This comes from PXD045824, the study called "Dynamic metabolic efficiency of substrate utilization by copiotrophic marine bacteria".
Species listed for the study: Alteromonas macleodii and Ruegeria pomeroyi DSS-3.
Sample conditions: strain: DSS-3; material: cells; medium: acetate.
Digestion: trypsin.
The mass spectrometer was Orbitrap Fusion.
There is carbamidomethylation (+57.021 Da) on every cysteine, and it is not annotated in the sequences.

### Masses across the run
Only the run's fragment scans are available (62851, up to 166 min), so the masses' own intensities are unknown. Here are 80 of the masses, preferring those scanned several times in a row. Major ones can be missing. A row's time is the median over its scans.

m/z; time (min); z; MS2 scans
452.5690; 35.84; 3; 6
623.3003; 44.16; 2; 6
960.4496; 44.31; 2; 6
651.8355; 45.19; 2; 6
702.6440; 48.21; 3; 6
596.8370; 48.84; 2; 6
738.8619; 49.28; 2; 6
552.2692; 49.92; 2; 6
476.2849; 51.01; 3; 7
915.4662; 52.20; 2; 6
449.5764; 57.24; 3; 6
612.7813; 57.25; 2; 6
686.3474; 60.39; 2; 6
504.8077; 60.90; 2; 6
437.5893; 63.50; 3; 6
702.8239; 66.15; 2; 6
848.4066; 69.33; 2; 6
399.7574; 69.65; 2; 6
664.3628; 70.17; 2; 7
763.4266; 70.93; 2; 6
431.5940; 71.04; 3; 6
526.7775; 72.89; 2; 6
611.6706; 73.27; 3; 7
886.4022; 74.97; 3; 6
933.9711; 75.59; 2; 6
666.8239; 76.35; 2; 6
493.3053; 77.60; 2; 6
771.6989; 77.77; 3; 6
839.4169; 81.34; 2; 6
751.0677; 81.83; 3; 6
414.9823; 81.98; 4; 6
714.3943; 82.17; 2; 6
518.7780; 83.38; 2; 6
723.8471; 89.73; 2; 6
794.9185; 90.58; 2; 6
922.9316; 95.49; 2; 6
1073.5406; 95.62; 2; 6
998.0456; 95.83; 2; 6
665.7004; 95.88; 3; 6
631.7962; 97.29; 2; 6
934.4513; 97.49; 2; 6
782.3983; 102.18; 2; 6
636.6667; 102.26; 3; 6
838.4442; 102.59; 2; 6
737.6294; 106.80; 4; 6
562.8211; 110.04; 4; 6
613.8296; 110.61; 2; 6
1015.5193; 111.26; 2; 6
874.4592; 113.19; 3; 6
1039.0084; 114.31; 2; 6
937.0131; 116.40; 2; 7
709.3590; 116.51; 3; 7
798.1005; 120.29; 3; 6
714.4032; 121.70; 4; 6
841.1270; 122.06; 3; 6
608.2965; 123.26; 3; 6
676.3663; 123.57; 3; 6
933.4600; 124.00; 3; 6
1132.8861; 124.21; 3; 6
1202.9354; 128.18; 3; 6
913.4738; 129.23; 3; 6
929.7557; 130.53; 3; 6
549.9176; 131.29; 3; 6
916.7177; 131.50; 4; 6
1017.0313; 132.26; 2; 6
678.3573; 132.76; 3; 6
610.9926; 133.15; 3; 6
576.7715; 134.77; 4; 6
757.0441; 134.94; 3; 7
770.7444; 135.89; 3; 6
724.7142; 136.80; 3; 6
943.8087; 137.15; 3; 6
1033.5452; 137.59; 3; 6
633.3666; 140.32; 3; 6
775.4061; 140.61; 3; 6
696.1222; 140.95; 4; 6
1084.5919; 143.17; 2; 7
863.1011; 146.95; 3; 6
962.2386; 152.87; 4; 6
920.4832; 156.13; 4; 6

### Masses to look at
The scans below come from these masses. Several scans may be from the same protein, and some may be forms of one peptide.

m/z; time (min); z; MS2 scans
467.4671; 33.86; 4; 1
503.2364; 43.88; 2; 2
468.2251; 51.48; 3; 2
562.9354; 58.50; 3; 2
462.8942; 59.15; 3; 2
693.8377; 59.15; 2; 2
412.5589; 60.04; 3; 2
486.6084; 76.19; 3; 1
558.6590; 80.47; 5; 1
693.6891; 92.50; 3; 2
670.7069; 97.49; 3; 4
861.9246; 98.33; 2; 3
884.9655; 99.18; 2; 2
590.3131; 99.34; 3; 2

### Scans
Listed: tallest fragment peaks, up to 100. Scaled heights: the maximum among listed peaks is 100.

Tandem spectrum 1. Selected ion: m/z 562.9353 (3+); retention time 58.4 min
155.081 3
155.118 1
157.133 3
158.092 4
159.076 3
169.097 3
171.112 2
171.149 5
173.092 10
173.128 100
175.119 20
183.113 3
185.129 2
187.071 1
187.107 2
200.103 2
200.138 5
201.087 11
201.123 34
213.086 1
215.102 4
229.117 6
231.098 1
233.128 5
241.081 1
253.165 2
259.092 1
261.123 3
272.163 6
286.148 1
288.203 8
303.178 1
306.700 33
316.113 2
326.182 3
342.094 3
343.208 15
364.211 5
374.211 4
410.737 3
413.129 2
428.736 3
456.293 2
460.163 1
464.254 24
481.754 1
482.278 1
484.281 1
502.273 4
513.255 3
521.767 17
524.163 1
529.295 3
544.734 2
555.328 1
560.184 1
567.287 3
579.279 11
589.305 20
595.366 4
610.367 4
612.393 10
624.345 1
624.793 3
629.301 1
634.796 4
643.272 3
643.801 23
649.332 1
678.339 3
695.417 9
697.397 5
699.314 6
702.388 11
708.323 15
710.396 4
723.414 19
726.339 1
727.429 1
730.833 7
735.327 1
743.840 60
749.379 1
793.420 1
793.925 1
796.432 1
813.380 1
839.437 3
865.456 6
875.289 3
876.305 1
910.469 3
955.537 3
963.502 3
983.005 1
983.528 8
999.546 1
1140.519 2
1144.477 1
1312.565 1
First choice: SIAEEDDAEDLRPAR
Estimated confidence: confident, 99%
From: Ribonuclease E (rne, Q5LS75)
Marked peaks:
m/z 157.133: internal IA-CO
m/z 158.092: y1-NH3+
m/z 159.076: internal DA-CO
m/z 169.097: internal PA
m/z 173.092: internal AE-CO
m/z 173.128: a2+
m/z 175.119: y1+
m/z 183.113: b2-H2O+
m/z 185.129: internal IA
m/z 187.071: internal DA
m/z 201.087: internal AE
m/z 201.123: b2+
m/z 229.117: internal DL
m/z 231.098: internal EE-CO
m/z 241.081: internal EE-H2O
m/z 259.092: internal EE
m/z 272.163: b3+
m/z 306.700: y5++
m/z 316.113: internal DAE
m/z 326.182: y3-NH3+
m/z 343.208: y3+
m/z 364.211: y6++
m/z 428.736: y7++
m/z 464.254: y8++
m/z 482.278: y4-NH3+
m/z 513.255: y9-NH3++
m/z 521.767: y9++
m/z 579.279: y10++
m/z 595.366: y5-NH3+
m/z 612.393: y5+
m/z 634.796: y11-H2O++
m/z 643.801: y11++
m/z 699.314: y12-H2O++
m/z 708.323: y12++
m/z 710.396: y6-NH3+
m/z 735.327: y13-NH3++
m/z 743.840: y13++
m/z 839.437: y7-NH3+
m/z 910.469: y8-NH3+
m/z 1140.519: y10-NH3+

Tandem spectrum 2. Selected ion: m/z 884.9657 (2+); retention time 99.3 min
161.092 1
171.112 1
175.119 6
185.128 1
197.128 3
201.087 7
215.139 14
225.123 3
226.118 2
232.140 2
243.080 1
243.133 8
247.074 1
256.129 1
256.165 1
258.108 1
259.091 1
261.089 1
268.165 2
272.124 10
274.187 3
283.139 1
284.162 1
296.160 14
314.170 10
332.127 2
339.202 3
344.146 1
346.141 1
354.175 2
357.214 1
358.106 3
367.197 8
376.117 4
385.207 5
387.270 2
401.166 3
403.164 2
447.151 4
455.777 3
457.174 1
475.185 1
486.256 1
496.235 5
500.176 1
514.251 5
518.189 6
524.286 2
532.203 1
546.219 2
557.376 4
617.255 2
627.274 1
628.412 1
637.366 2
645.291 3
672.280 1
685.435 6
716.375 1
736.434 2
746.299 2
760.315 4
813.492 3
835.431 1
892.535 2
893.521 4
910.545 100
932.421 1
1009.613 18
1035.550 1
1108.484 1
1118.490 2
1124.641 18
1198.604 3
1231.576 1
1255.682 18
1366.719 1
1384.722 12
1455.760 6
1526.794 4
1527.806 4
First choice: EIAAEMDVPQGAGLIVR
Estimated confidence: confident, 99%
From: Ribonuclease E (rne, Q5LS75)
Marked peaks:
m/z 171.112: internal GL
m/z 175.119: y1+
m/z 185.128: internal IA
m/z 197.128: internal VP
m/z 201.087: internal AE
m/z 215.139: a2+
m/z 225.123: b2-H2O+
m/z 226.118: internal PQ
m/z 243.080: internal EM-H2O
m/z 243.133: b2+
m/z 247.074: internal MD
m/z 256.165: internal IAA
m/z 261.089: internal EM
m/z 272.124: internal AAE
m/z 274.187: y2+
m/z 283.139: internal PQG
m/z 296.160: b3-H2O+
m/z 314.170: b3+
m/z 332.127: internal AEM
m/z 346.141: internal MDV
m/z 354.175: internal PQGA
m/z 357.214: a4+
m/z 358.106: internal EMD-H2O
m/z 367.197: b4-H2O+
m/z 376.117: internal EMD
m/z 385.207: b4+
m/z 387.270: y3+
m/z 403.164: internal AAEM
m/z 447.151: internal AEMD
m/z 455.777: y9++
m/z 475.185: internal EMDV
m/z 486.256: a5+
m/z 496.235: b5-H2O+
m/z 514.251: b5+
m/z 557.376: y5+
m/z 627.274: b6-H2O+
m/z 628.412: y6+
m/z 645.291: b6+
m/z 685.435: y7+
m/z 760.315: b7+
m/z 813.492: y8+
m/z 893.521: y9-NH3+
m/z 910.545: y9+
m/z 1009.613: y10+
m/z 1124.641: y11+
m/z 1255.682: y12+
m/z 1366.719: y13-H2O+
m/z 1384.722: y13+
m/z 1455.760: y14+
m/z 1526.794: y15+
m/z 1527.806: y15+ M+1

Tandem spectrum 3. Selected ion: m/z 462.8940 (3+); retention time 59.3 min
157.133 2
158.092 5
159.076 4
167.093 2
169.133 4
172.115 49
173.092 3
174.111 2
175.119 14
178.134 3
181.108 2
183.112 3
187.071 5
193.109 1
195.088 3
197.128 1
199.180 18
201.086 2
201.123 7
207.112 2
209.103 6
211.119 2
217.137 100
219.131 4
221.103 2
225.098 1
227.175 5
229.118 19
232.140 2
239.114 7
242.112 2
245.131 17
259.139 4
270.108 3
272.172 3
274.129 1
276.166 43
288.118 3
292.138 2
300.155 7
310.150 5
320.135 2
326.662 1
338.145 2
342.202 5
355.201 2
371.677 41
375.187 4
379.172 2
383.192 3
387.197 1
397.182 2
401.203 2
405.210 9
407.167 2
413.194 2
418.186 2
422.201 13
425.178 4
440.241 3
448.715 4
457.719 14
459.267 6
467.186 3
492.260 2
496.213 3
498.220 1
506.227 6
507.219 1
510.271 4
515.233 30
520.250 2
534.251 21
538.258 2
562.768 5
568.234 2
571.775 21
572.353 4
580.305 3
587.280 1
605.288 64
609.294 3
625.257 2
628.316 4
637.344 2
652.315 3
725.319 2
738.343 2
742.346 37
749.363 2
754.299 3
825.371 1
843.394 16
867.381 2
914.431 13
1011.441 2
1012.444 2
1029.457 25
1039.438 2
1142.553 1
First choice: MLIDATHAEETR
Estimated confidence: confident, 99%
From: Ribonuclease E (rne, Q5LS75)
Marked peaks:
m/z 158.092: y1-NH3+
m/z 159.076: internal DA-CO
m/z 173.092: internal AT
m/z 175.119: y1+
m/z 181.108: internal HA-CO
m/z 187.071: internal DA
m/z 199.180: internal LI-CO
m/z 201.086: internal AE
m/z 201.123: internal ID-CO
m/z 209.103: internal HA
m/z 211.119: internal TH-CO
m/z 217.137: a2+
m/z 221.103: internal TH-H2O
m/z 227.175: internal LI
m/z 229.118: internal ID
m/z 239.114: internal TH
m/z 245.131: b2+
m/z 259.139: y2-NH3+
m/z 270.108: internal DAT-H2O
m/z 276.166: y2+
m/z 288.118: internal DAT
m/z 292.138: internal ATH-H2O
m/z 300.155: internal IDA
m/z 310.150: internal ATH
m/z 320.135: internal HAE-H2O
m/z 338.145: internal HAE
m/z 342.202: internal LID
m/z 371.677: y6++
m/z 387.197: y3-H2O+
m/z 401.203: internal IDAT
m/z 405.210: y3+
m/z 413.194: y7-H2O++
m/z 422.201: y7++
m/z 425.178: internal DATH
m/z 448.715: y8-H2O++
m/z 457.719: y8++
m/z 467.186: internal HAEE
m/z 506.227: y9-H2O++
m/z 515.233: y9++
m/z 534.251: y4+
m/z 562.768: y10-H2O++
m/z 571.775: y10++
m/z 587.280: y5-H2O+
m/z 605.288: y5+
m/z 628.316: y11++
m/z 725.319: y6-NH3+
m/z 742.346: y6+
m/z 843.394: y7+
m/z 914.431: y8+
m/z 1011.441: y9-H2O+
m/z 1012.444: y9-H2O+ M+1
m/z 1029.457: y9+

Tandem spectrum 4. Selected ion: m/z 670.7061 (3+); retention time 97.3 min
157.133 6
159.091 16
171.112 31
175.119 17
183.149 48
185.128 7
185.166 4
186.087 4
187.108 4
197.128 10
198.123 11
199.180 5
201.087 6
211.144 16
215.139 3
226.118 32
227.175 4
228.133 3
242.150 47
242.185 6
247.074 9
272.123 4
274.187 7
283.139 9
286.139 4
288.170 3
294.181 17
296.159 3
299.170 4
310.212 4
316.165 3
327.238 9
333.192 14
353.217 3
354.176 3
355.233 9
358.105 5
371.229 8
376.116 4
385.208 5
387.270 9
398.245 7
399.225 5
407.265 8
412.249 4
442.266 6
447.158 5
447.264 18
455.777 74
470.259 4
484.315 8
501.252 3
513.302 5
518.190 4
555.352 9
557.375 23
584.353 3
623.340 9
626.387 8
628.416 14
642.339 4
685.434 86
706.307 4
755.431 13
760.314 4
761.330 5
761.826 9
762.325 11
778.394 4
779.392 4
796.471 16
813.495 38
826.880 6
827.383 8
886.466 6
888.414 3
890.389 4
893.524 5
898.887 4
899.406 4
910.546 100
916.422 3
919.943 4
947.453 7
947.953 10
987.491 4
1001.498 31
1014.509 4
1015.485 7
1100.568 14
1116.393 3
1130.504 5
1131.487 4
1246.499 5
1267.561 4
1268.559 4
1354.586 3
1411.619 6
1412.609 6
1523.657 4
Relative to scan 2, this peptide measures about 241.18 Da heavier. The peaks in common include that scan's y2+, y3+, y5+, y6+, y7+, y8+, y9+ and y9++. Shifted by that mass: that scan's b2+ to 484.315 (b4+ here), b3+ to 555.352 (b5+ here), b4+ to 626.387 (b6+ here), b5+ to 755.431 (b7+ here), b6+ to 886.466 (b8+ here).
First choice: LKEIAAEMDVPQGAGLIVR
Estimated confidence: confident, 99%
From: Ribonuclease E (rne, Q5LS75)
Marked peaks:
m/z 157.133: internal IA-CO
m/z 175.119: y1+
m/z 185.128: internal IA
m/z 186.087: internal QG
m/z 197.128: internal VP
m/z 198.123: internal PQ-CO
m/z 199.180: internal LI-CO
m/z 201.087: internal AE
m/z 226.118: internal PQ
m/z 227.175: internal LI
m/z 242.185: b2+
m/z 247.074: internal MD
m/z 272.123: internal AAE
m/z 274.187: y2+
m/z 283.139: internal PQG
m/z 299.170: internal GAGL
m/z 353.217: b3-H2O+
m/z 354.176: internal PQGA
m/z 358.105: internal EMD-H2O
m/z 371.229: b3+
m/z 376.116: internal EMD
m/z 385.208: internal EIAA
m/z 387.270: y3+
m/z 442.266: internal KEIA
m/z 447.158: internal AEMD
m/z 447.264: y9-NH3++
m/z 455.777: y9++
m/z 484.315: b4+
m/z 501.252: b9++
m/z 555.352: b5+
m/z 557.375: y5+
m/z 626.387: b6+
m/z 628.416: y6+
m/z 685.434: y7+
m/z 755.431: b7+
m/z 796.471: y8-NH3+
m/z 813.495: y8+
m/z 886.466: b8+
m/z 893.524: y9-NH3+
m/z 910.546: y9+
m/z 1001.498: b9+
m/z 1100.568: b10+
Likely also present: IGALLQGSHDNYDTDLFK, 3+, precursor 669.66. Ions: b2+ 171.112, b3+ 242.150, y2+ 294.181, b4+ 355.233, y3+ 407.265, y5+ 623.340, y9+ 1130.504, y10+ 1267.561, y11+ 1354.586, y12+ 1411.619

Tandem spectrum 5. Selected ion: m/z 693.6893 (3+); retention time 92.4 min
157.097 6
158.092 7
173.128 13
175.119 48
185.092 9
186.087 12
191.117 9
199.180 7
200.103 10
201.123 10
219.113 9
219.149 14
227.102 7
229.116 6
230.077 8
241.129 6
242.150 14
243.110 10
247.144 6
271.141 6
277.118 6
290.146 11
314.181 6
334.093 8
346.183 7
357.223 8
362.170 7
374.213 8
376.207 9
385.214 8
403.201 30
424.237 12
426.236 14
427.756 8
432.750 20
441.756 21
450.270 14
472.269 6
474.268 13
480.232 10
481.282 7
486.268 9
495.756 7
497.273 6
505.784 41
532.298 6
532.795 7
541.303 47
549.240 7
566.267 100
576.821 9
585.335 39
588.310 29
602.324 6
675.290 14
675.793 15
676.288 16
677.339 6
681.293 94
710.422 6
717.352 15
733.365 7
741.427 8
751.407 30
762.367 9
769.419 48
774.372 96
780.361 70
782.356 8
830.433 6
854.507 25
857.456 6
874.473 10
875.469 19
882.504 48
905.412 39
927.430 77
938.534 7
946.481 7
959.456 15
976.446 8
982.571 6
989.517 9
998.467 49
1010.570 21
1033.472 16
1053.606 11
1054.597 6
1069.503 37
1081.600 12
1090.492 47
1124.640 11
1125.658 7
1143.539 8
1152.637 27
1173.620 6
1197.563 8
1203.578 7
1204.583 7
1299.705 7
First choice: VTRVEPSLQAAFVDYGGNR
Estimated confidence: confident, 99%
From: Ribonuclease E (rne, Q5LS75)
Marked peaks:
m/z 157.097: internal PS-CO
m/z 158.092: y1-NH3+
m/z 173.128: a2+
m/z 175.119: y1+
m/z 185.092: internal PS
m/z 191.117: internal AF-CO
m/z 200.103: internal QA
m/z 201.123: b2+
m/z 219.113: internal AF
m/z 219.149: internal FV-CO
m/z 227.102: internal EP
m/z 229.116: internal VE
m/z 242.150: internal LQ
m/z 247.144: internal FV
m/z 271.141: internal QAA
m/z 346.183: y3+
m/z 357.223: b3+
m/z 362.170: internal FVD
m/z 376.207: b7-H2O++
m/z 385.214: b7++
m/z 403.201: y4+
m/z 426.236: internal PSLQ
m/z 432.750: b8-H2O++
m/z 441.756: b8++
m/z 486.268: internal TRVE
m/z 497.273: b9-NH3++
m/z 505.784: b9++
m/z 532.298: b10-H2O++
m/z 532.795: b10-NH3++
m/z 541.303: b10++
m/z 549.240: y5-NH3+
m/z 566.267: y5+
m/z 576.821: b11++
m/z 585.335: b5+
m/z 681.293: y6+
m/z 741.427: a7+
m/z 751.407: b7-H2O+
m/z 769.419: b7+
m/z 780.361: y7+
m/z 854.507: a8+
m/z 882.504: b8+
m/z 927.430: y8+
m/z 982.571: a9+
m/z 998.467: y9+
m/z 1010.570: b9+
m/z 1053.606: a10+
m/z 1069.503: y10+
m/z 1081.600: b10+
m/z 1124.640: a11+
m/z 1152.637: b11+
m/z 1197.563: y11+
m/z 1299.705: b12+

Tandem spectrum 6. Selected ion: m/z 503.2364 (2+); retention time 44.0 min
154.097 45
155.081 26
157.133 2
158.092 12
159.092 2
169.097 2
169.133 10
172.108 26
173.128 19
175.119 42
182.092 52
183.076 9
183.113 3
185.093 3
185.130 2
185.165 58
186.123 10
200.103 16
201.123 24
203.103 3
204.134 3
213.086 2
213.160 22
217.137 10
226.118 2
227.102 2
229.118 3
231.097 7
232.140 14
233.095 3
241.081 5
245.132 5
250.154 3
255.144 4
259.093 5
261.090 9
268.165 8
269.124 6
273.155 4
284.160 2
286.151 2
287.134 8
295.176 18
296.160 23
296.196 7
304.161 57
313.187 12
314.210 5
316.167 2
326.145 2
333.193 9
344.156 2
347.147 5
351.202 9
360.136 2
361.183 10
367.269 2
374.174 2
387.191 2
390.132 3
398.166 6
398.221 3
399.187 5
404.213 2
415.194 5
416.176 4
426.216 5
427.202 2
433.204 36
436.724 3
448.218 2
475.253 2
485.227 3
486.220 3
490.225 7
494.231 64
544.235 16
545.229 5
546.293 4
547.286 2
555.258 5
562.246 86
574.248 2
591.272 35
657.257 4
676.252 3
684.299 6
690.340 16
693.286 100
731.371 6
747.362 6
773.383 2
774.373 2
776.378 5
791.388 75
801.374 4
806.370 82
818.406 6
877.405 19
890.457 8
First choice: QALMEEER
Estimated confidence: confident, 99%
From: Ribonuclease E (rne, Q5LS75)
Marked peaks:
m/z 158.092: y1-NH3+
m/z 172.108: a2+
m/z 175.119: y1+
m/z 182.092: b2-H2O+
m/z 183.076: b2-NH3+
m/z 200.103: b2+
m/z 217.137: internal LM-CO
m/z 231.097: internal EE-CO
m/z 233.095: internal ME-CO
m/z 241.081: internal EE-H2O
m/z 245.132: internal LM
m/z 259.093: internal EE
m/z 261.090: internal ME
m/z 286.151: y2-H2O+
m/z 287.134: y2-NH3+
m/z 295.176: b3-H2O+
m/z 296.160: b3-NH3+
m/z 304.161: y2+
m/z 313.187: b3+
m/z 316.167: internal ALM
m/z 347.147: y5++
m/z 374.174: internal LME
m/z 390.132: internal MEE
m/z 415.194: y3-H2O+
m/z 416.176: y3-NH3+
m/z 426.216: b4-H2O+
m/z 427.202: b4-NH3+
m/z 433.204: y3+
m/z 494.231: p-H2O++
m/z 544.235: y4-H2O+
m/z 555.258: b5-H2O+
m/z 562.246: y4+
m/z 684.299: b6-H2O+
m/z 693.286: y5+
m/z 806.370: y6+
m/z 877.405: y7+

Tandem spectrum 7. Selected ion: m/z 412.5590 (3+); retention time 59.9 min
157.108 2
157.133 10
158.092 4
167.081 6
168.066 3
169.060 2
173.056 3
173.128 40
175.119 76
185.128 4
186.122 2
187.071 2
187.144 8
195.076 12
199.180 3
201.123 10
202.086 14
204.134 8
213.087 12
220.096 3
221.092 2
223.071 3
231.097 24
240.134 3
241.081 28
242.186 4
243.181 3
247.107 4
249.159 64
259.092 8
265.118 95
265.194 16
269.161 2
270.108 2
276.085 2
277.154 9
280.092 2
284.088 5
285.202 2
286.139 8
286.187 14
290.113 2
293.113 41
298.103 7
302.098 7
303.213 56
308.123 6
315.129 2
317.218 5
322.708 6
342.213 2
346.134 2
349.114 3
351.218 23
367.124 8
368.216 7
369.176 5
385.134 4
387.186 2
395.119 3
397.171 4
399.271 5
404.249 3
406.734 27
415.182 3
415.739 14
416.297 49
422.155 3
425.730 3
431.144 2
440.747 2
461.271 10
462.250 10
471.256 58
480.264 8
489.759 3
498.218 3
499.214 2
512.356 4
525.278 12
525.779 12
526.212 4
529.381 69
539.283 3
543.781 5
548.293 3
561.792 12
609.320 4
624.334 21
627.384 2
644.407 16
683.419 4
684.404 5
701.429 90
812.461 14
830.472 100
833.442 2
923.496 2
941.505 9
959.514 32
First choice: IYEEGDLIKR
Estimated confidence: confident, 99%
From: Ribonuclease E (rne, Q5LS75)
Marked peaks:
m/z 157.108: y1-H2O+
m/z 158.092: y1-NH3+
m/z 169.060: internal EG-H2O
m/z 173.056: internal GD
m/z 175.119: y1+
m/z 187.071: internal EG
m/z 231.097: internal EE-CO
m/z 241.081: internal EE-H2O
m/z 242.186: internal IK
m/z 249.159: a2+
m/z 259.092: internal EE
m/z 265.118: internal YE-CO
m/z 265.194: y4++
m/z 277.154: b2+
m/z 284.088: internal EGD-H2O
m/z 285.202: y2-H2O+
m/z 286.139: internal GDL
m/z 286.187: y2-NH3+
m/z 293.113: internal YE
m/z 302.098: internal EGD
m/z 303.213: y2+
m/z 322.708: y5++
m/z 342.213: y6-H2O++
m/z 351.218: y6++
m/z 399.271: y3-NH3+
m/z 406.734: y7-H2O++
m/z 415.182: internal EGDL
m/z 415.739: y7++
m/z 416.297: y3+
m/z 422.155: internal YEE
m/z 471.256: y8-H2O++
m/z 480.264: y8++
m/z 512.356: y4-NH3+
m/z 529.381: y4+
m/z 561.792: y9++
m/z 627.384: y5-NH3+
m/z 644.407: y5+
m/z 683.419: y6-H2O+
m/z 684.404: y6-NH3+
m/z 701.429: y6+
m/z 812.461: y7-H2O+
m/z 830.472: y7+
m/z 941.505: y8-H2O+
m/z 959.514: y8+

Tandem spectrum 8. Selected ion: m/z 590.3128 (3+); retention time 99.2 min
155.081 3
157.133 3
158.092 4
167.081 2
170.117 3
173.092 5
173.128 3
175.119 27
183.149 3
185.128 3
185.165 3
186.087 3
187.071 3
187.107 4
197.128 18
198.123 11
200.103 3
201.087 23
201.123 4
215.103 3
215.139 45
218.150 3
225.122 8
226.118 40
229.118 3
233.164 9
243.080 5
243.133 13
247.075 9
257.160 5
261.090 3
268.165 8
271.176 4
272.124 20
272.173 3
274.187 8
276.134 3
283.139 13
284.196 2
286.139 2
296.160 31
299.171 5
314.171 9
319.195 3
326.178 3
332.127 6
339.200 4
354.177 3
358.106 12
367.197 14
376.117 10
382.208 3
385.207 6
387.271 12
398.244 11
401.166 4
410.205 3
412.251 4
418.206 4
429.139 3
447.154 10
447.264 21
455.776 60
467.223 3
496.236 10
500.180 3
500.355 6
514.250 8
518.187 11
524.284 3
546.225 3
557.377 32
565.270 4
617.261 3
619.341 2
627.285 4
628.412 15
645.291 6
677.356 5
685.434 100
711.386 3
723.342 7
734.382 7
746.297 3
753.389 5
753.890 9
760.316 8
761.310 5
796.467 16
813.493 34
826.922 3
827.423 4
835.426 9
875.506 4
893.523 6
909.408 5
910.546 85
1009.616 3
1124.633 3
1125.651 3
Same neutral mass as scan 2, in a different charge state and at about the same time. Recurring here: that scan's y5+, y6+, y7+, y8+, y9+, y9++, y10+ and y11+.
First choice: EIAAEMDVPQGAGLIVR
Estimated confidence: confident, 99%
From: Ribonuclease E (rne, Q5LS75)
Marked peaks:
m/z 157.133: internal IA-CO
m/z 158.092: y1-NH3+
m/z 173.092: internal AE-CO
m/z 175.119: y1+
m/z 185.128: internal IA
m/z 186.087: internal QG
m/z 187.107: internal DV-CO
m/z 197.128: internal VP
m/z 198.123: internal PQ-CO
m/z 201.087: internal AE
m/z 215.103: internal DV
m/z 215.139: a2+
m/z 225.122: b2-H2O+
m/z 226.118: internal PQ
m/z 243.080: internal EM-H2O
m/z 243.133: b2+
m/z 247.075: internal MD
m/z 257.160: y2-NH3+
m/z 261.090: internal EM
m/z 272.124: internal AAE
m/z 274.187: y2+
m/z 283.139: internal PQG
m/z 284.196: internal GLI
m/z 296.160: b3-H2O+
m/z 299.171: internal GAGL
m/z 314.171: b3+
m/z 332.127: internal AEM
m/z 354.177: internal PQGA
m/z 358.106: internal EMD-H2O
m/z 367.197: b4-H2O+
m/z 376.117: internal EMD
m/z 382.208: internal VPQG
m/z 385.207: b4+
m/z 387.271: y3+
m/z 447.154: internal AEMD
m/z 447.264: y9-NH3++
m/z 455.776: y9++
m/z 496.236: b5-H2O+
m/z 500.355: y4+
m/z 514.250: b5+
m/z 524.284: internal PQGAGL
m/z 557.377: y5+
m/z 619.341: y12-H2O++
m/z 627.285: b6-H2O+
m/z 628.412: y6+
m/z 645.291: b6+
m/z 685.434: y7+
m/z 760.316: b7+
m/z 796.467: y8-NH3+
m/z 813.493: y8+
m/z 893.523: y9-NH3+
m/z 910.546: y9+
m/z 1009.616: y10+
m/z 1124.633: y11+
Likely also present: AAFQMLAQGEGTFQDR, 3+, precursor 590.61. Ions: b4+ 418.206, y4+ 565.270, y6+ 723.342, y8+ 909.408

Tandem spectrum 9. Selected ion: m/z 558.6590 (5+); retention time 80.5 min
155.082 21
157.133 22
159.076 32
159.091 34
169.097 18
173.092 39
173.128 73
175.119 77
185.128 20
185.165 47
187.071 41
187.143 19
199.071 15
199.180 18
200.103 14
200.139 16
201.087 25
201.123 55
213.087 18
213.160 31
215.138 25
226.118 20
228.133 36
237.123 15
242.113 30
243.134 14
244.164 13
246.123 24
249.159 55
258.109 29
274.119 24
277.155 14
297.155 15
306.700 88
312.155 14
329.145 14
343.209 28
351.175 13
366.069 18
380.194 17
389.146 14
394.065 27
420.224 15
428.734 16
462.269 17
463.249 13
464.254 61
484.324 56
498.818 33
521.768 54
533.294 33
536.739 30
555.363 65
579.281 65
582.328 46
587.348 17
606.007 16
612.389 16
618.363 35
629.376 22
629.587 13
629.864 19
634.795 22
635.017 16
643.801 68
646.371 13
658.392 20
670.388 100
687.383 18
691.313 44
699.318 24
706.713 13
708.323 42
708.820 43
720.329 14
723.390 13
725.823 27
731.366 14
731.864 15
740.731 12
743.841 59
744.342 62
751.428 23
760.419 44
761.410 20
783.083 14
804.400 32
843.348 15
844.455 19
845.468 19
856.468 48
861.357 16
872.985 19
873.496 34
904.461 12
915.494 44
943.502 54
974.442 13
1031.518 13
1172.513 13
Compared with scan 1, this peptide measures about 1102.47 Da heavier. Shared peaks include scan 1's y5++, y7++, y8++, y9++, y10++, y11++, y12++ and y13++.
First choice: ADAASKDDSIESIAEEDDAEDLRPAR
Estimated confidence: confident, 99%
From: Ribonuclease E (rne, Q5LS75)
Marked peaks:
m/z 159.076: a2+
m/z 175.119: y1+
m/z 187.071: b2+
m/z 258.109: b3+
m/z 306.700: y5++
m/z 329.145: b4+
m/z 343.209: y3+
m/z 420.224: y7-NH3++
m/z 428.734: y7++
m/z 464.254: y8++
m/z 521.768: y9++
m/z 579.281: y10++
m/z 612.389: y5+
m/z 634.795: y11-H2O++
m/z 643.801: y11++
m/z 699.318: y12-H2O++
m/z 708.323: y12++
m/z 708.820: y12++ M+1
m/z 743.841: y13++
m/z 744.342: y13++ M+1
m/z 843.348: b9-H2O+
m/z 856.468: y7+
m/z 861.357: b9+
m/z 974.442: b10+
m/z 1172.513: b12-H2O+
Likely also present: ATSWDAPVLR, 2+, precursor 558.29. Ions: b2+ 173.092, y4+ 484.324, y5+ 555.363, y6+ 670.388, y8+ 943.502

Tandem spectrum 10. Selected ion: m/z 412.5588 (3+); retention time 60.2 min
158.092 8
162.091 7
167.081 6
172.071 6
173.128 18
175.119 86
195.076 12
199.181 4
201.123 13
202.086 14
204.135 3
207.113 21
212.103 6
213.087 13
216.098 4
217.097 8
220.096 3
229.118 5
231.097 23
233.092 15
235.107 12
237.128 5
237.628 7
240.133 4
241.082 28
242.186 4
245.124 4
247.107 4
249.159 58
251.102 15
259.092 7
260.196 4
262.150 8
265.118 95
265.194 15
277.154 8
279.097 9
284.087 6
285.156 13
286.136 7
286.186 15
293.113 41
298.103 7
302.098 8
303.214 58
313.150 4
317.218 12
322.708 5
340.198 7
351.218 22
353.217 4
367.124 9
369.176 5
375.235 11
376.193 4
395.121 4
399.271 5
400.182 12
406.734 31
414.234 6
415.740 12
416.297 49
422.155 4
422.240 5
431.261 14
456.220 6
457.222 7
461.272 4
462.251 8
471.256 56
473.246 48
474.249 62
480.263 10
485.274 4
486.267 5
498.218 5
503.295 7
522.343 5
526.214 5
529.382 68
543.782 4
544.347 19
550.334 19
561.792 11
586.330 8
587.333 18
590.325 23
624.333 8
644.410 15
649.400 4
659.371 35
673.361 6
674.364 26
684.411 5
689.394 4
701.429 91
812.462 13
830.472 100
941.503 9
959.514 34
Same precursor as scan 7 and at about the same time. Recurring here: that scan's y5++, y6+, y6++, y7+, y7++, y8+, y8++ and y9++.
First choice: IYEEGDLIKR
Estimated confidence: confident, 99%
From: Ribonuclease E (rne, Q5LS75)
Marked peaks:
m/z 158.092: y1-NH3+
m/z 175.119: y1+
m/z 201.123: internal DL-CO
m/z 229.118: internal DL
m/z 231.097: internal EE-CO
m/z 241.082: internal EE-H2O
m/z 242.186: internal IK
m/z 249.159: a2+
m/z 259.092: internal EE
m/z 265.118: internal YE-CO
m/z 265.194: y4++
m/z 277.154: b2+
m/z 284.087: internal EGD-H2O
m/z 286.186: y2-NH3+
m/z 293.113: internal YE
m/z 302.098: internal EGD
m/z 303.214: y2+
m/z 322.708: y5++
m/z 351.218: y6++
m/z 399.271: y3-NH3+
m/z 406.734: y7-H2O++
m/z 415.740: y7++
m/z 416.297: y3+
m/z 422.155: internal YEE
m/z 471.256: y8-H2O++
m/z 480.263: y8++
m/z 529.382: y4+
m/z 561.792: y9++
m/z 644.410: y5+
m/z 701.429: y6+
m/z 812.462: y7-H2O+
m/z 830.472: y7+
m/z 941.503: y8-H2O+
m/z 959.514: y8+

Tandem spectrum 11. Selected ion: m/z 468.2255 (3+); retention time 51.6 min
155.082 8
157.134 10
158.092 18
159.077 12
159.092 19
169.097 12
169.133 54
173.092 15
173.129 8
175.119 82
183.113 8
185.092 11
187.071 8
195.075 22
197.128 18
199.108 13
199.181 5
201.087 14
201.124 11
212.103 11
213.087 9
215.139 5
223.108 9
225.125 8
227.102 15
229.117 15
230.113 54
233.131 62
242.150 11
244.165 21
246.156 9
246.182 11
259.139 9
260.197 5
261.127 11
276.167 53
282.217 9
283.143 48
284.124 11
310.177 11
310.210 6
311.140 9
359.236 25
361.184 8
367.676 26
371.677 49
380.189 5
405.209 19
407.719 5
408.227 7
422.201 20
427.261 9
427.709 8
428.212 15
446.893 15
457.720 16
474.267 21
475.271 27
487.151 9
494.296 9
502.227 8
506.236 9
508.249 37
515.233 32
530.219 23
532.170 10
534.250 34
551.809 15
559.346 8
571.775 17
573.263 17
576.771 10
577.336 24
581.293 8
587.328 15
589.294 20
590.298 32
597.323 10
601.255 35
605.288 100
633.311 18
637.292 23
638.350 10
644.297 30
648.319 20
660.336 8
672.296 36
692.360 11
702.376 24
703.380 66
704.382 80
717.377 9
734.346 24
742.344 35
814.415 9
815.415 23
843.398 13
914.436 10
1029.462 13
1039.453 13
Against scan 3, the neutral mass is about 15.99 Da heavier. Recurring here: that scan's y6++, y7+, y7++, y8+, y8++, y9+, y9++ and y10++. Moved by the same mass: that scan's b2+ to 261.127.
First choice: M(+15.99)LIDATHAEETR
Estimated confidence: confident, 99%
From: Ribonuclease E (rne, Q5LS75)
Marked peaks:
m/z 158.092: y1-NH3+
m/z 175.119: y1+
m/z 197.128: b2-CH4SO+
m/z 233.131: a2+
m/z 259.139: y2-NH3+
m/z 261.127: b2+
m/z 276.167: y2+
m/z 310.210: b3-CH4SO+
m/z 371.677: y6++
m/z 405.209: y3+
m/z 422.201: y7++
m/z 446.893: p-CH4SO+++
m/z 457.720: y8++
m/z 515.233: y9++
m/z 534.250: y4+
m/z 571.775: y10++
m/z 597.323: b6-CH4SO+
m/z 605.288: y5+
m/z 742.344: y6+
m/z 843.398: y7+
m/z 914.436: y8+
m/z 1029.462: y9+

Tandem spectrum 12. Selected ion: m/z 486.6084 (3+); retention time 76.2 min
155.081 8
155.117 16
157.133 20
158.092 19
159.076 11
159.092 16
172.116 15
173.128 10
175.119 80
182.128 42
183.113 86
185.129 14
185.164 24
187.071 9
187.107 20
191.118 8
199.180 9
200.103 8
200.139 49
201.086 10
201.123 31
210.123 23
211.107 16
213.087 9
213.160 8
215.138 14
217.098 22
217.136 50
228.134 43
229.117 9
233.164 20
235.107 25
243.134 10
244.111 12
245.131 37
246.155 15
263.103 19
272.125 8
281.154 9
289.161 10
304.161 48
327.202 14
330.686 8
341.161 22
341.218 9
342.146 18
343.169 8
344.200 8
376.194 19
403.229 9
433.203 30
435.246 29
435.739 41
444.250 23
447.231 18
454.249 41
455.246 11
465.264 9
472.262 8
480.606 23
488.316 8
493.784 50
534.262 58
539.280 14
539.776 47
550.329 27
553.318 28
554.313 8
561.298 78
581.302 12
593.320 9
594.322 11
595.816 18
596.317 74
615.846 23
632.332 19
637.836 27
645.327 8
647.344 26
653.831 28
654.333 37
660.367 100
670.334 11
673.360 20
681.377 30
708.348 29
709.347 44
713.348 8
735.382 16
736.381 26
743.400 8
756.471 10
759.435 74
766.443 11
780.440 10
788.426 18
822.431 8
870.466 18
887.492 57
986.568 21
First choice: QVMLVQVVKEER
Estimated confidence: confident, 99%
From: Ribonuclease E (rne, Q5LS75)
Marked peaks:
m/z 158.092: y1-NH3+
m/z 175.119: y1+
m/z 185.164: internal LV-CO
m/z 200.139: a2+
m/z 210.123: b2-H2O+
m/z 211.107: b2-NH3+
m/z 213.160: internal LV
m/z 217.136: internal ML-CO
m/z 228.134: b2+
m/z 245.131: internal ML
m/z 281.154: y4++
m/z 304.161: y2+
m/z 327.202: internal VQV
m/z 330.686: y5++
m/z 341.161: b3-H2O+
m/z 341.218: internal LVQ
m/z 342.146: b3-NH3+
m/z 344.200: internal VML
m/z 433.203: y3+
m/z 435.246: y7-H2O++
m/z 435.739: y7-NH3++
m/z 444.250: y7++
m/z 454.249: b4-H2O+
m/z 472.262: b4+
m/z 480.606: p-H2O+++
m/z 493.784: y8++
m/z 550.329: y9++
m/z 553.318: b5-H2O+
m/z 561.298: y4+
m/z 615.846: y10++
m/z 660.367: y5+
m/z 681.377: b6-H2O+
m/z 759.435: y6+
m/z 780.440: b7-H2O+
m/z 870.466: y7-NH3+
m/z 887.492: y7+
m/z 986.568: y8+

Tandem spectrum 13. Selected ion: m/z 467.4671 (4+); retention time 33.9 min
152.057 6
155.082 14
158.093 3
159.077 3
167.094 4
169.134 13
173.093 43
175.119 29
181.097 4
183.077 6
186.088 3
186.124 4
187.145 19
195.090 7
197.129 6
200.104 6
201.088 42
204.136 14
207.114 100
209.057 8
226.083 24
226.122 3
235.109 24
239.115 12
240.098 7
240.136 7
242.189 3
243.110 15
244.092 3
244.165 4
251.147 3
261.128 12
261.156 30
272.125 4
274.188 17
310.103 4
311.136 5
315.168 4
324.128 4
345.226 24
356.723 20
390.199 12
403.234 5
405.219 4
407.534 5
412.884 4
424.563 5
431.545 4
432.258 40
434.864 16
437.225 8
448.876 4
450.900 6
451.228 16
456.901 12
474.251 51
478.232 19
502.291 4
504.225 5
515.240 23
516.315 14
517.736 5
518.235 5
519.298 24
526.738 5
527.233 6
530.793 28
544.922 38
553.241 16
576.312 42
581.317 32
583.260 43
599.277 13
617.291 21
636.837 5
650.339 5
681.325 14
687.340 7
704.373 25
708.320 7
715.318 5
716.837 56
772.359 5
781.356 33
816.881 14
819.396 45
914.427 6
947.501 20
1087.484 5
First choice: AYAEAQKARDEDEEGGK
Estimated confidence: confident, 99%
From: Ribonuclease E (rne, Q5LS75)
Marked peaks:
m/z 186.124: y2-H2O+
m/z 204.136: y2+
m/z 207.114: a2+
m/z 226.083: internal EGG-H2O
m/z 235.109: b2+
m/z 244.092: internal EGG
m/z 261.156: y3+
m/z 272.125: internal AEA
m/z 390.199: y4+
m/z 478.232: y13+++
m/z 544.922: y15+++
m/z 553.241: y10++
m/z 599.277: y16+++
m/z 617.291: b11++
m/z 681.325: y12++
m/z 708.320: y13-NH3++
m/z 716.837: y13++
m/z 772.359: y14-H2O++
m/z 781.356: y14++
m/z 816.881: y15++
m/z 1087.484: y10-H2O+

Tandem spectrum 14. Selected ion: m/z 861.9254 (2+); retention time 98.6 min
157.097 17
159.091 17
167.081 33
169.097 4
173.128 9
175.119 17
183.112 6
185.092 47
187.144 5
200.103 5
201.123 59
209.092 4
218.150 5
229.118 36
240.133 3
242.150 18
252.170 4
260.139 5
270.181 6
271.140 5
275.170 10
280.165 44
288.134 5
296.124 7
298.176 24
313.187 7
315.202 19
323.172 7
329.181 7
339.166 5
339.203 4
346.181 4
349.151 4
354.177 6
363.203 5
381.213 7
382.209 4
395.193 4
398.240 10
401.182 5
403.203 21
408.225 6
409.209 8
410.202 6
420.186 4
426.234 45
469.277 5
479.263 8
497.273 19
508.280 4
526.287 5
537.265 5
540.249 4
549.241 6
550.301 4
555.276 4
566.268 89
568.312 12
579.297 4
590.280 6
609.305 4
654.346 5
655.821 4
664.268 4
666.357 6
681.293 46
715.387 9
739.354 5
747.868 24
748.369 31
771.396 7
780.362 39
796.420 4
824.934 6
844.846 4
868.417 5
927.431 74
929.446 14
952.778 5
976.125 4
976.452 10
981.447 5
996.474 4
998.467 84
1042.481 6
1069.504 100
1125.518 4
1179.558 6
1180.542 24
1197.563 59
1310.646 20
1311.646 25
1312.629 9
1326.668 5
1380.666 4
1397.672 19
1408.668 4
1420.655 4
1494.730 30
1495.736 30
Against scan 5, this peptide measures about 356.21 Da lighter. Shared peaks include scan 5's y4+, y5+, y6+, y7+, y8+, y9+, y10+ and y11+. Shifted by that mass: that scan's b5+ to 229.118 (b2+ here), b8+ to 526.287 (b5+ here), b9+ to 654.346 (b6+ here), b11+ to 796.420 (b8+ here).
First choice: VEPSLQAAFVDYGGNR
Estimated confidence: confident, 99%
From: Ribonuclease E (rne, Q5LS75)
Marked peaks:
m/z 157.097: internal PS-CO
m/z 167.081: internal PS-H2O
m/z 175.119: y1+
m/z 185.092: internal PS
m/z 200.103: internal QA
m/z 201.123: a2+
m/z 229.118: b2+
m/z 242.150: internal LQ
m/z 271.140: internal QAA
m/z 298.176: a3+
m/z 313.187: internal LQA
m/z 329.181: internal SLQ
m/z 346.181: y3+
m/z 395.193: b4-H2O+
m/z 403.203: y4+
m/z 426.234: internal PSLQ
m/z 497.273: internal PSLQA
m/z 508.280: b5-H2O+
m/z 526.287: b5+
m/z 549.241: y5-NH3+
m/z 566.268: y5+
m/z 590.280: y11-H2O++
m/z 654.346: b6+
m/z 655.821: y12++
m/z 664.268: y6-NH3+
m/z 681.293: y6+
m/z 739.354: y14-NH3++
m/z 747.868: y14++
m/z 748.369: y14++ M+1
m/z 780.362: y7+
m/z 796.420: b8+
m/z 927.431: y8+
m/z 981.447: y9-NH3+
m/z 998.467: y9+
m/z 1069.504: y10+
m/z 1179.558: y11-H2O+
m/z 1180.542: y11-NH3+
m/z 1197.563: y11+
m/z 1310.646: y12+
m/z 1311.646: y12+ M+1
m/z 1397.672: y13+
m/z 1494.730: y14+
m/z 1495.736: y14+ M+1

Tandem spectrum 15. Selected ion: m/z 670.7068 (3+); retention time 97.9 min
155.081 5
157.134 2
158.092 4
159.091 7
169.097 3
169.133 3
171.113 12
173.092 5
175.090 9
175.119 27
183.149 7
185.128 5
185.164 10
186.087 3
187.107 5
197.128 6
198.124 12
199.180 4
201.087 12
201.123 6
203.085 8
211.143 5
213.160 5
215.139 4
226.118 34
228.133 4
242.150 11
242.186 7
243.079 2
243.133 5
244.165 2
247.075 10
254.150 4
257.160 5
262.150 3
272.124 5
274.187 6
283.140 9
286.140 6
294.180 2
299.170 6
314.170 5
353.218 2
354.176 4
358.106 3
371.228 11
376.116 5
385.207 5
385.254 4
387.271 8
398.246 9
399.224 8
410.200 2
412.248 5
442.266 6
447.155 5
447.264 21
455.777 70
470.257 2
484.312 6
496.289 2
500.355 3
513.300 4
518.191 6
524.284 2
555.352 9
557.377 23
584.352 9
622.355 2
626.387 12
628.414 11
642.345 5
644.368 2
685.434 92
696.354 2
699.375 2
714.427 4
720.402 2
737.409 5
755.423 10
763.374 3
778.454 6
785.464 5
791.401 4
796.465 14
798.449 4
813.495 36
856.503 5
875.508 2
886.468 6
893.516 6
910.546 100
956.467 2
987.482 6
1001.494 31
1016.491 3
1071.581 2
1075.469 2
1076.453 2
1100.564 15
The same precursor as scan 4. Shared peaks include scan 4's y2+, y3+, y5+, y6+, y7+, y8+, y9+ and y9++.
First choice: LKEIAAEMDVPQGAGLIVR
Estimated confidence: confident, 99%
From: Ribonuclease E (rne, Q5LS75)
Marked peaks:
m/z 157.134: internal IA-CO
m/z 158.092: y1-NH3+
m/z 169.133: internal VP-CO
m/z 171.113: internal GL
m/z 173.092: internal AE-CO
m/z 175.119: y1+
m/z 185.128: internal IA
m/z 185.164: internal IV-CO
m/z 186.087: internal QG
m/z 197.128: internal VP
m/z 198.124: internal PQ-CO
m/z 201.087: internal AE
m/z 213.160: internal IV
m/z 215.139: internal EI-CO
m/z 226.118: internal PQ
m/z 242.150: internal AGL
m/z 242.186: b2+
m/z 243.133: internal EI
m/z 247.075: internal MD
m/z 257.160: y2-NH3+
m/z 272.124: internal AAE
m/z 274.187: y2+
m/z 283.140: internal PQG
m/z 299.170: internal GAGL
m/z 314.170: internal EIA
m/z 353.218: b3-H2O+
m/z 354.176: internal PQGA
m/z 358.106: internal EMD-H2O
m/z 371.228: b3+
m/z 376.116: internal EMD
m/z 385.207: internal EIAA
m/z 387.271: y3+
m/z 442.266: internal KEIA
m/z 447.155: internal AEMD
m/z 447.264: y9-NH3++
m/z 455.777: y9++
m/z 484.312: b4+
m/z 500.355: y4+
m/z 524.284: internal PQGAGL
m/z 555.352: b5+
m/z 557.377: y5+
m/z 626.387: b6+
m/z 628.414: y6+
m/z 685.434: y7+
m/z 755.423: b7+
m/z 796.465: y8-NH3+
m/z 813.495: y8+
m/z 886.468: b8+
m/z 893.516: y9-NH3+
m/z 910.546: y9+
m/z 1001.494: b9+
m/z 1100.564: b10+

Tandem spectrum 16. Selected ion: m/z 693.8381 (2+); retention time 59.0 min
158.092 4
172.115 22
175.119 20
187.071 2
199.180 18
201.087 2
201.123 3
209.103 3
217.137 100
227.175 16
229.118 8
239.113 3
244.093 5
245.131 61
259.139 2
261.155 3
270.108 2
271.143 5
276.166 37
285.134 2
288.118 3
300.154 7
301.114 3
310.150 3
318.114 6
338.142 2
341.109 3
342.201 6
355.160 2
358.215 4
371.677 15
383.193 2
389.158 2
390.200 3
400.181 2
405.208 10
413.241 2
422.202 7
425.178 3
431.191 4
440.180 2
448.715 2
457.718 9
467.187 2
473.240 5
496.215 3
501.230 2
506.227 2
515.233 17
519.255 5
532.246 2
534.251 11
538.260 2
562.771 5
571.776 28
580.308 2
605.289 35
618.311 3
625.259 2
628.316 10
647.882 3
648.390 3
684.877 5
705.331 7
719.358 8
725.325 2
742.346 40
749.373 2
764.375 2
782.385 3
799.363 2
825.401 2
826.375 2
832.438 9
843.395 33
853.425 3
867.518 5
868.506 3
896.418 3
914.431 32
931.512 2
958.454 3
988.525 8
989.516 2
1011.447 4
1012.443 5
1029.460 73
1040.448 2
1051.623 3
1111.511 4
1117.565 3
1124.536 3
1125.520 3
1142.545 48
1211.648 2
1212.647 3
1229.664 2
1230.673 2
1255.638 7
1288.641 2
Same neutral mass as scan 3, at another charge and at about the same time. The peaks in common include that scan's y7+, y7++, y8+, y8++, y9+, y9++, y10++ and y11++.
First choice: MLIDATHAEETR
Estimated confidence: confident, 99%
From: Ribonuclease E (rne, Q5LS75)
Marked peaks:
m/z 158.092: y1-NH3+
m/z 175.119: y1+
m/z 187.071: internal DA
m/z 199.180: internal LI-CO
m/z 201.087: internal AE
m/z 201.123: internal ID-CO
m/z 209.103: internal HA
m/z 217.137: a2+
m/z 227.175: internal LI
m/z 229.118: internal ID
m/z 239.113: internal TH
m/z 245.131: b2+
m/z 259.139: y2-NH3+
m/z 270.108: internal DAT-H2O
m/z 276.166: y2+
m/z 288.118: internal DAT
m/z 300.154: internal IDA
m/z 310.150: internal ATH
m/z 342.201: internal LID
m/z 358.215: b3+
m/z 371.677: y6++
m/z 405.208: y3+
m/z 413.241: internal LIDA
m/z 422.202: y7++
m/z 425.178: internal DATH
m/z 448.715: y8-H2O++
m/z 457.718: y8++
m/z 467.187: internal HAEE
m/z 473.240: b4+
m/z 506.227: y9-H2O++
m/z 515.233: y9++
m/z 534.251: y4+
m/z 562.771: y10-H2O++
m/z 571.776: y10++
m/z 605.289: y5+
m/z 628.316: y11++
m/z 725.325: y6-NH3+
m/z 742.346: y6+
m/z 764.375: b7-H2O+
m/z 782.385: b7+
m/z 826.375: y7-NH3+
m/z 843.395: y7+
m/z 853.425: b8+
m/z 896.418: y8-H2O+
m/z 914.431: y8+
m/z 1011.447: y9-H2O+
m/z 1012.443: y9-H2O+ M+1
m/z 1029.460: y9+
m/z 1111.511: b10+
m/z 1124.536: y10-H2O+
m/z 1125.520: y10-NH3+
m/z 1142.545: y10+
Likely also present: VGNEGVITVEENK, 2+, precursor 694.36. Ions: y2+ 261.155, y3+ 390.200, b4+ 400.181, y5+ 618.311, y6+ 719.358, y7+ 832.438, y8+ 931.512, y9+ 988.525, y10+ 1117.565, y12+ 1288.641

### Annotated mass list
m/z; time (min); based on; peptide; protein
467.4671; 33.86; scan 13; AYAEAQKARDEDEEGGK; rne
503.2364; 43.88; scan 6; QALMEEER; rne
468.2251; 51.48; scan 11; M(+15.99)LIDATHAEETR; rne
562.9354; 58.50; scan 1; SIAEEDDAEDLRPAR; rne
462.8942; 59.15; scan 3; MLIDATHAEETR; rne
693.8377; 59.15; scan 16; MLIDATHAEETR; rne
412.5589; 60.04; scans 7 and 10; IYEEGDLIKR; rne
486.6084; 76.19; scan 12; QVMLVQVVKEER; rne
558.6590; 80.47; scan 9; ADAASKDDSIESIAEEDDAEDLRPAR; rne
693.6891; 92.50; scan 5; VTRVEPSLQAAFVDYGGNR; rne
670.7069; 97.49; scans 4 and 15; LKEIAAEMDVPQGAGLIVR; rne
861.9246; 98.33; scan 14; VEPSLQAAFVDYGGNR; rne
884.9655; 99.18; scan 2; EIAAEMDVPQGAGLIVR; rne
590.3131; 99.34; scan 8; EIAAEMDVPQGAGLIVR; rne

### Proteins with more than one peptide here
- Scans 1, 2, 3, 4, 5, 6, 7, 8, 9, 10, 11, 12, 13, 14, 15 and 16: 11 peptides of Ribonuclease E (rne, Q5LS75). These scans cover residues 5-16, 47-65, 87-111, 249-274, 291-302, 345-363 and 401-410 of its 993 residues.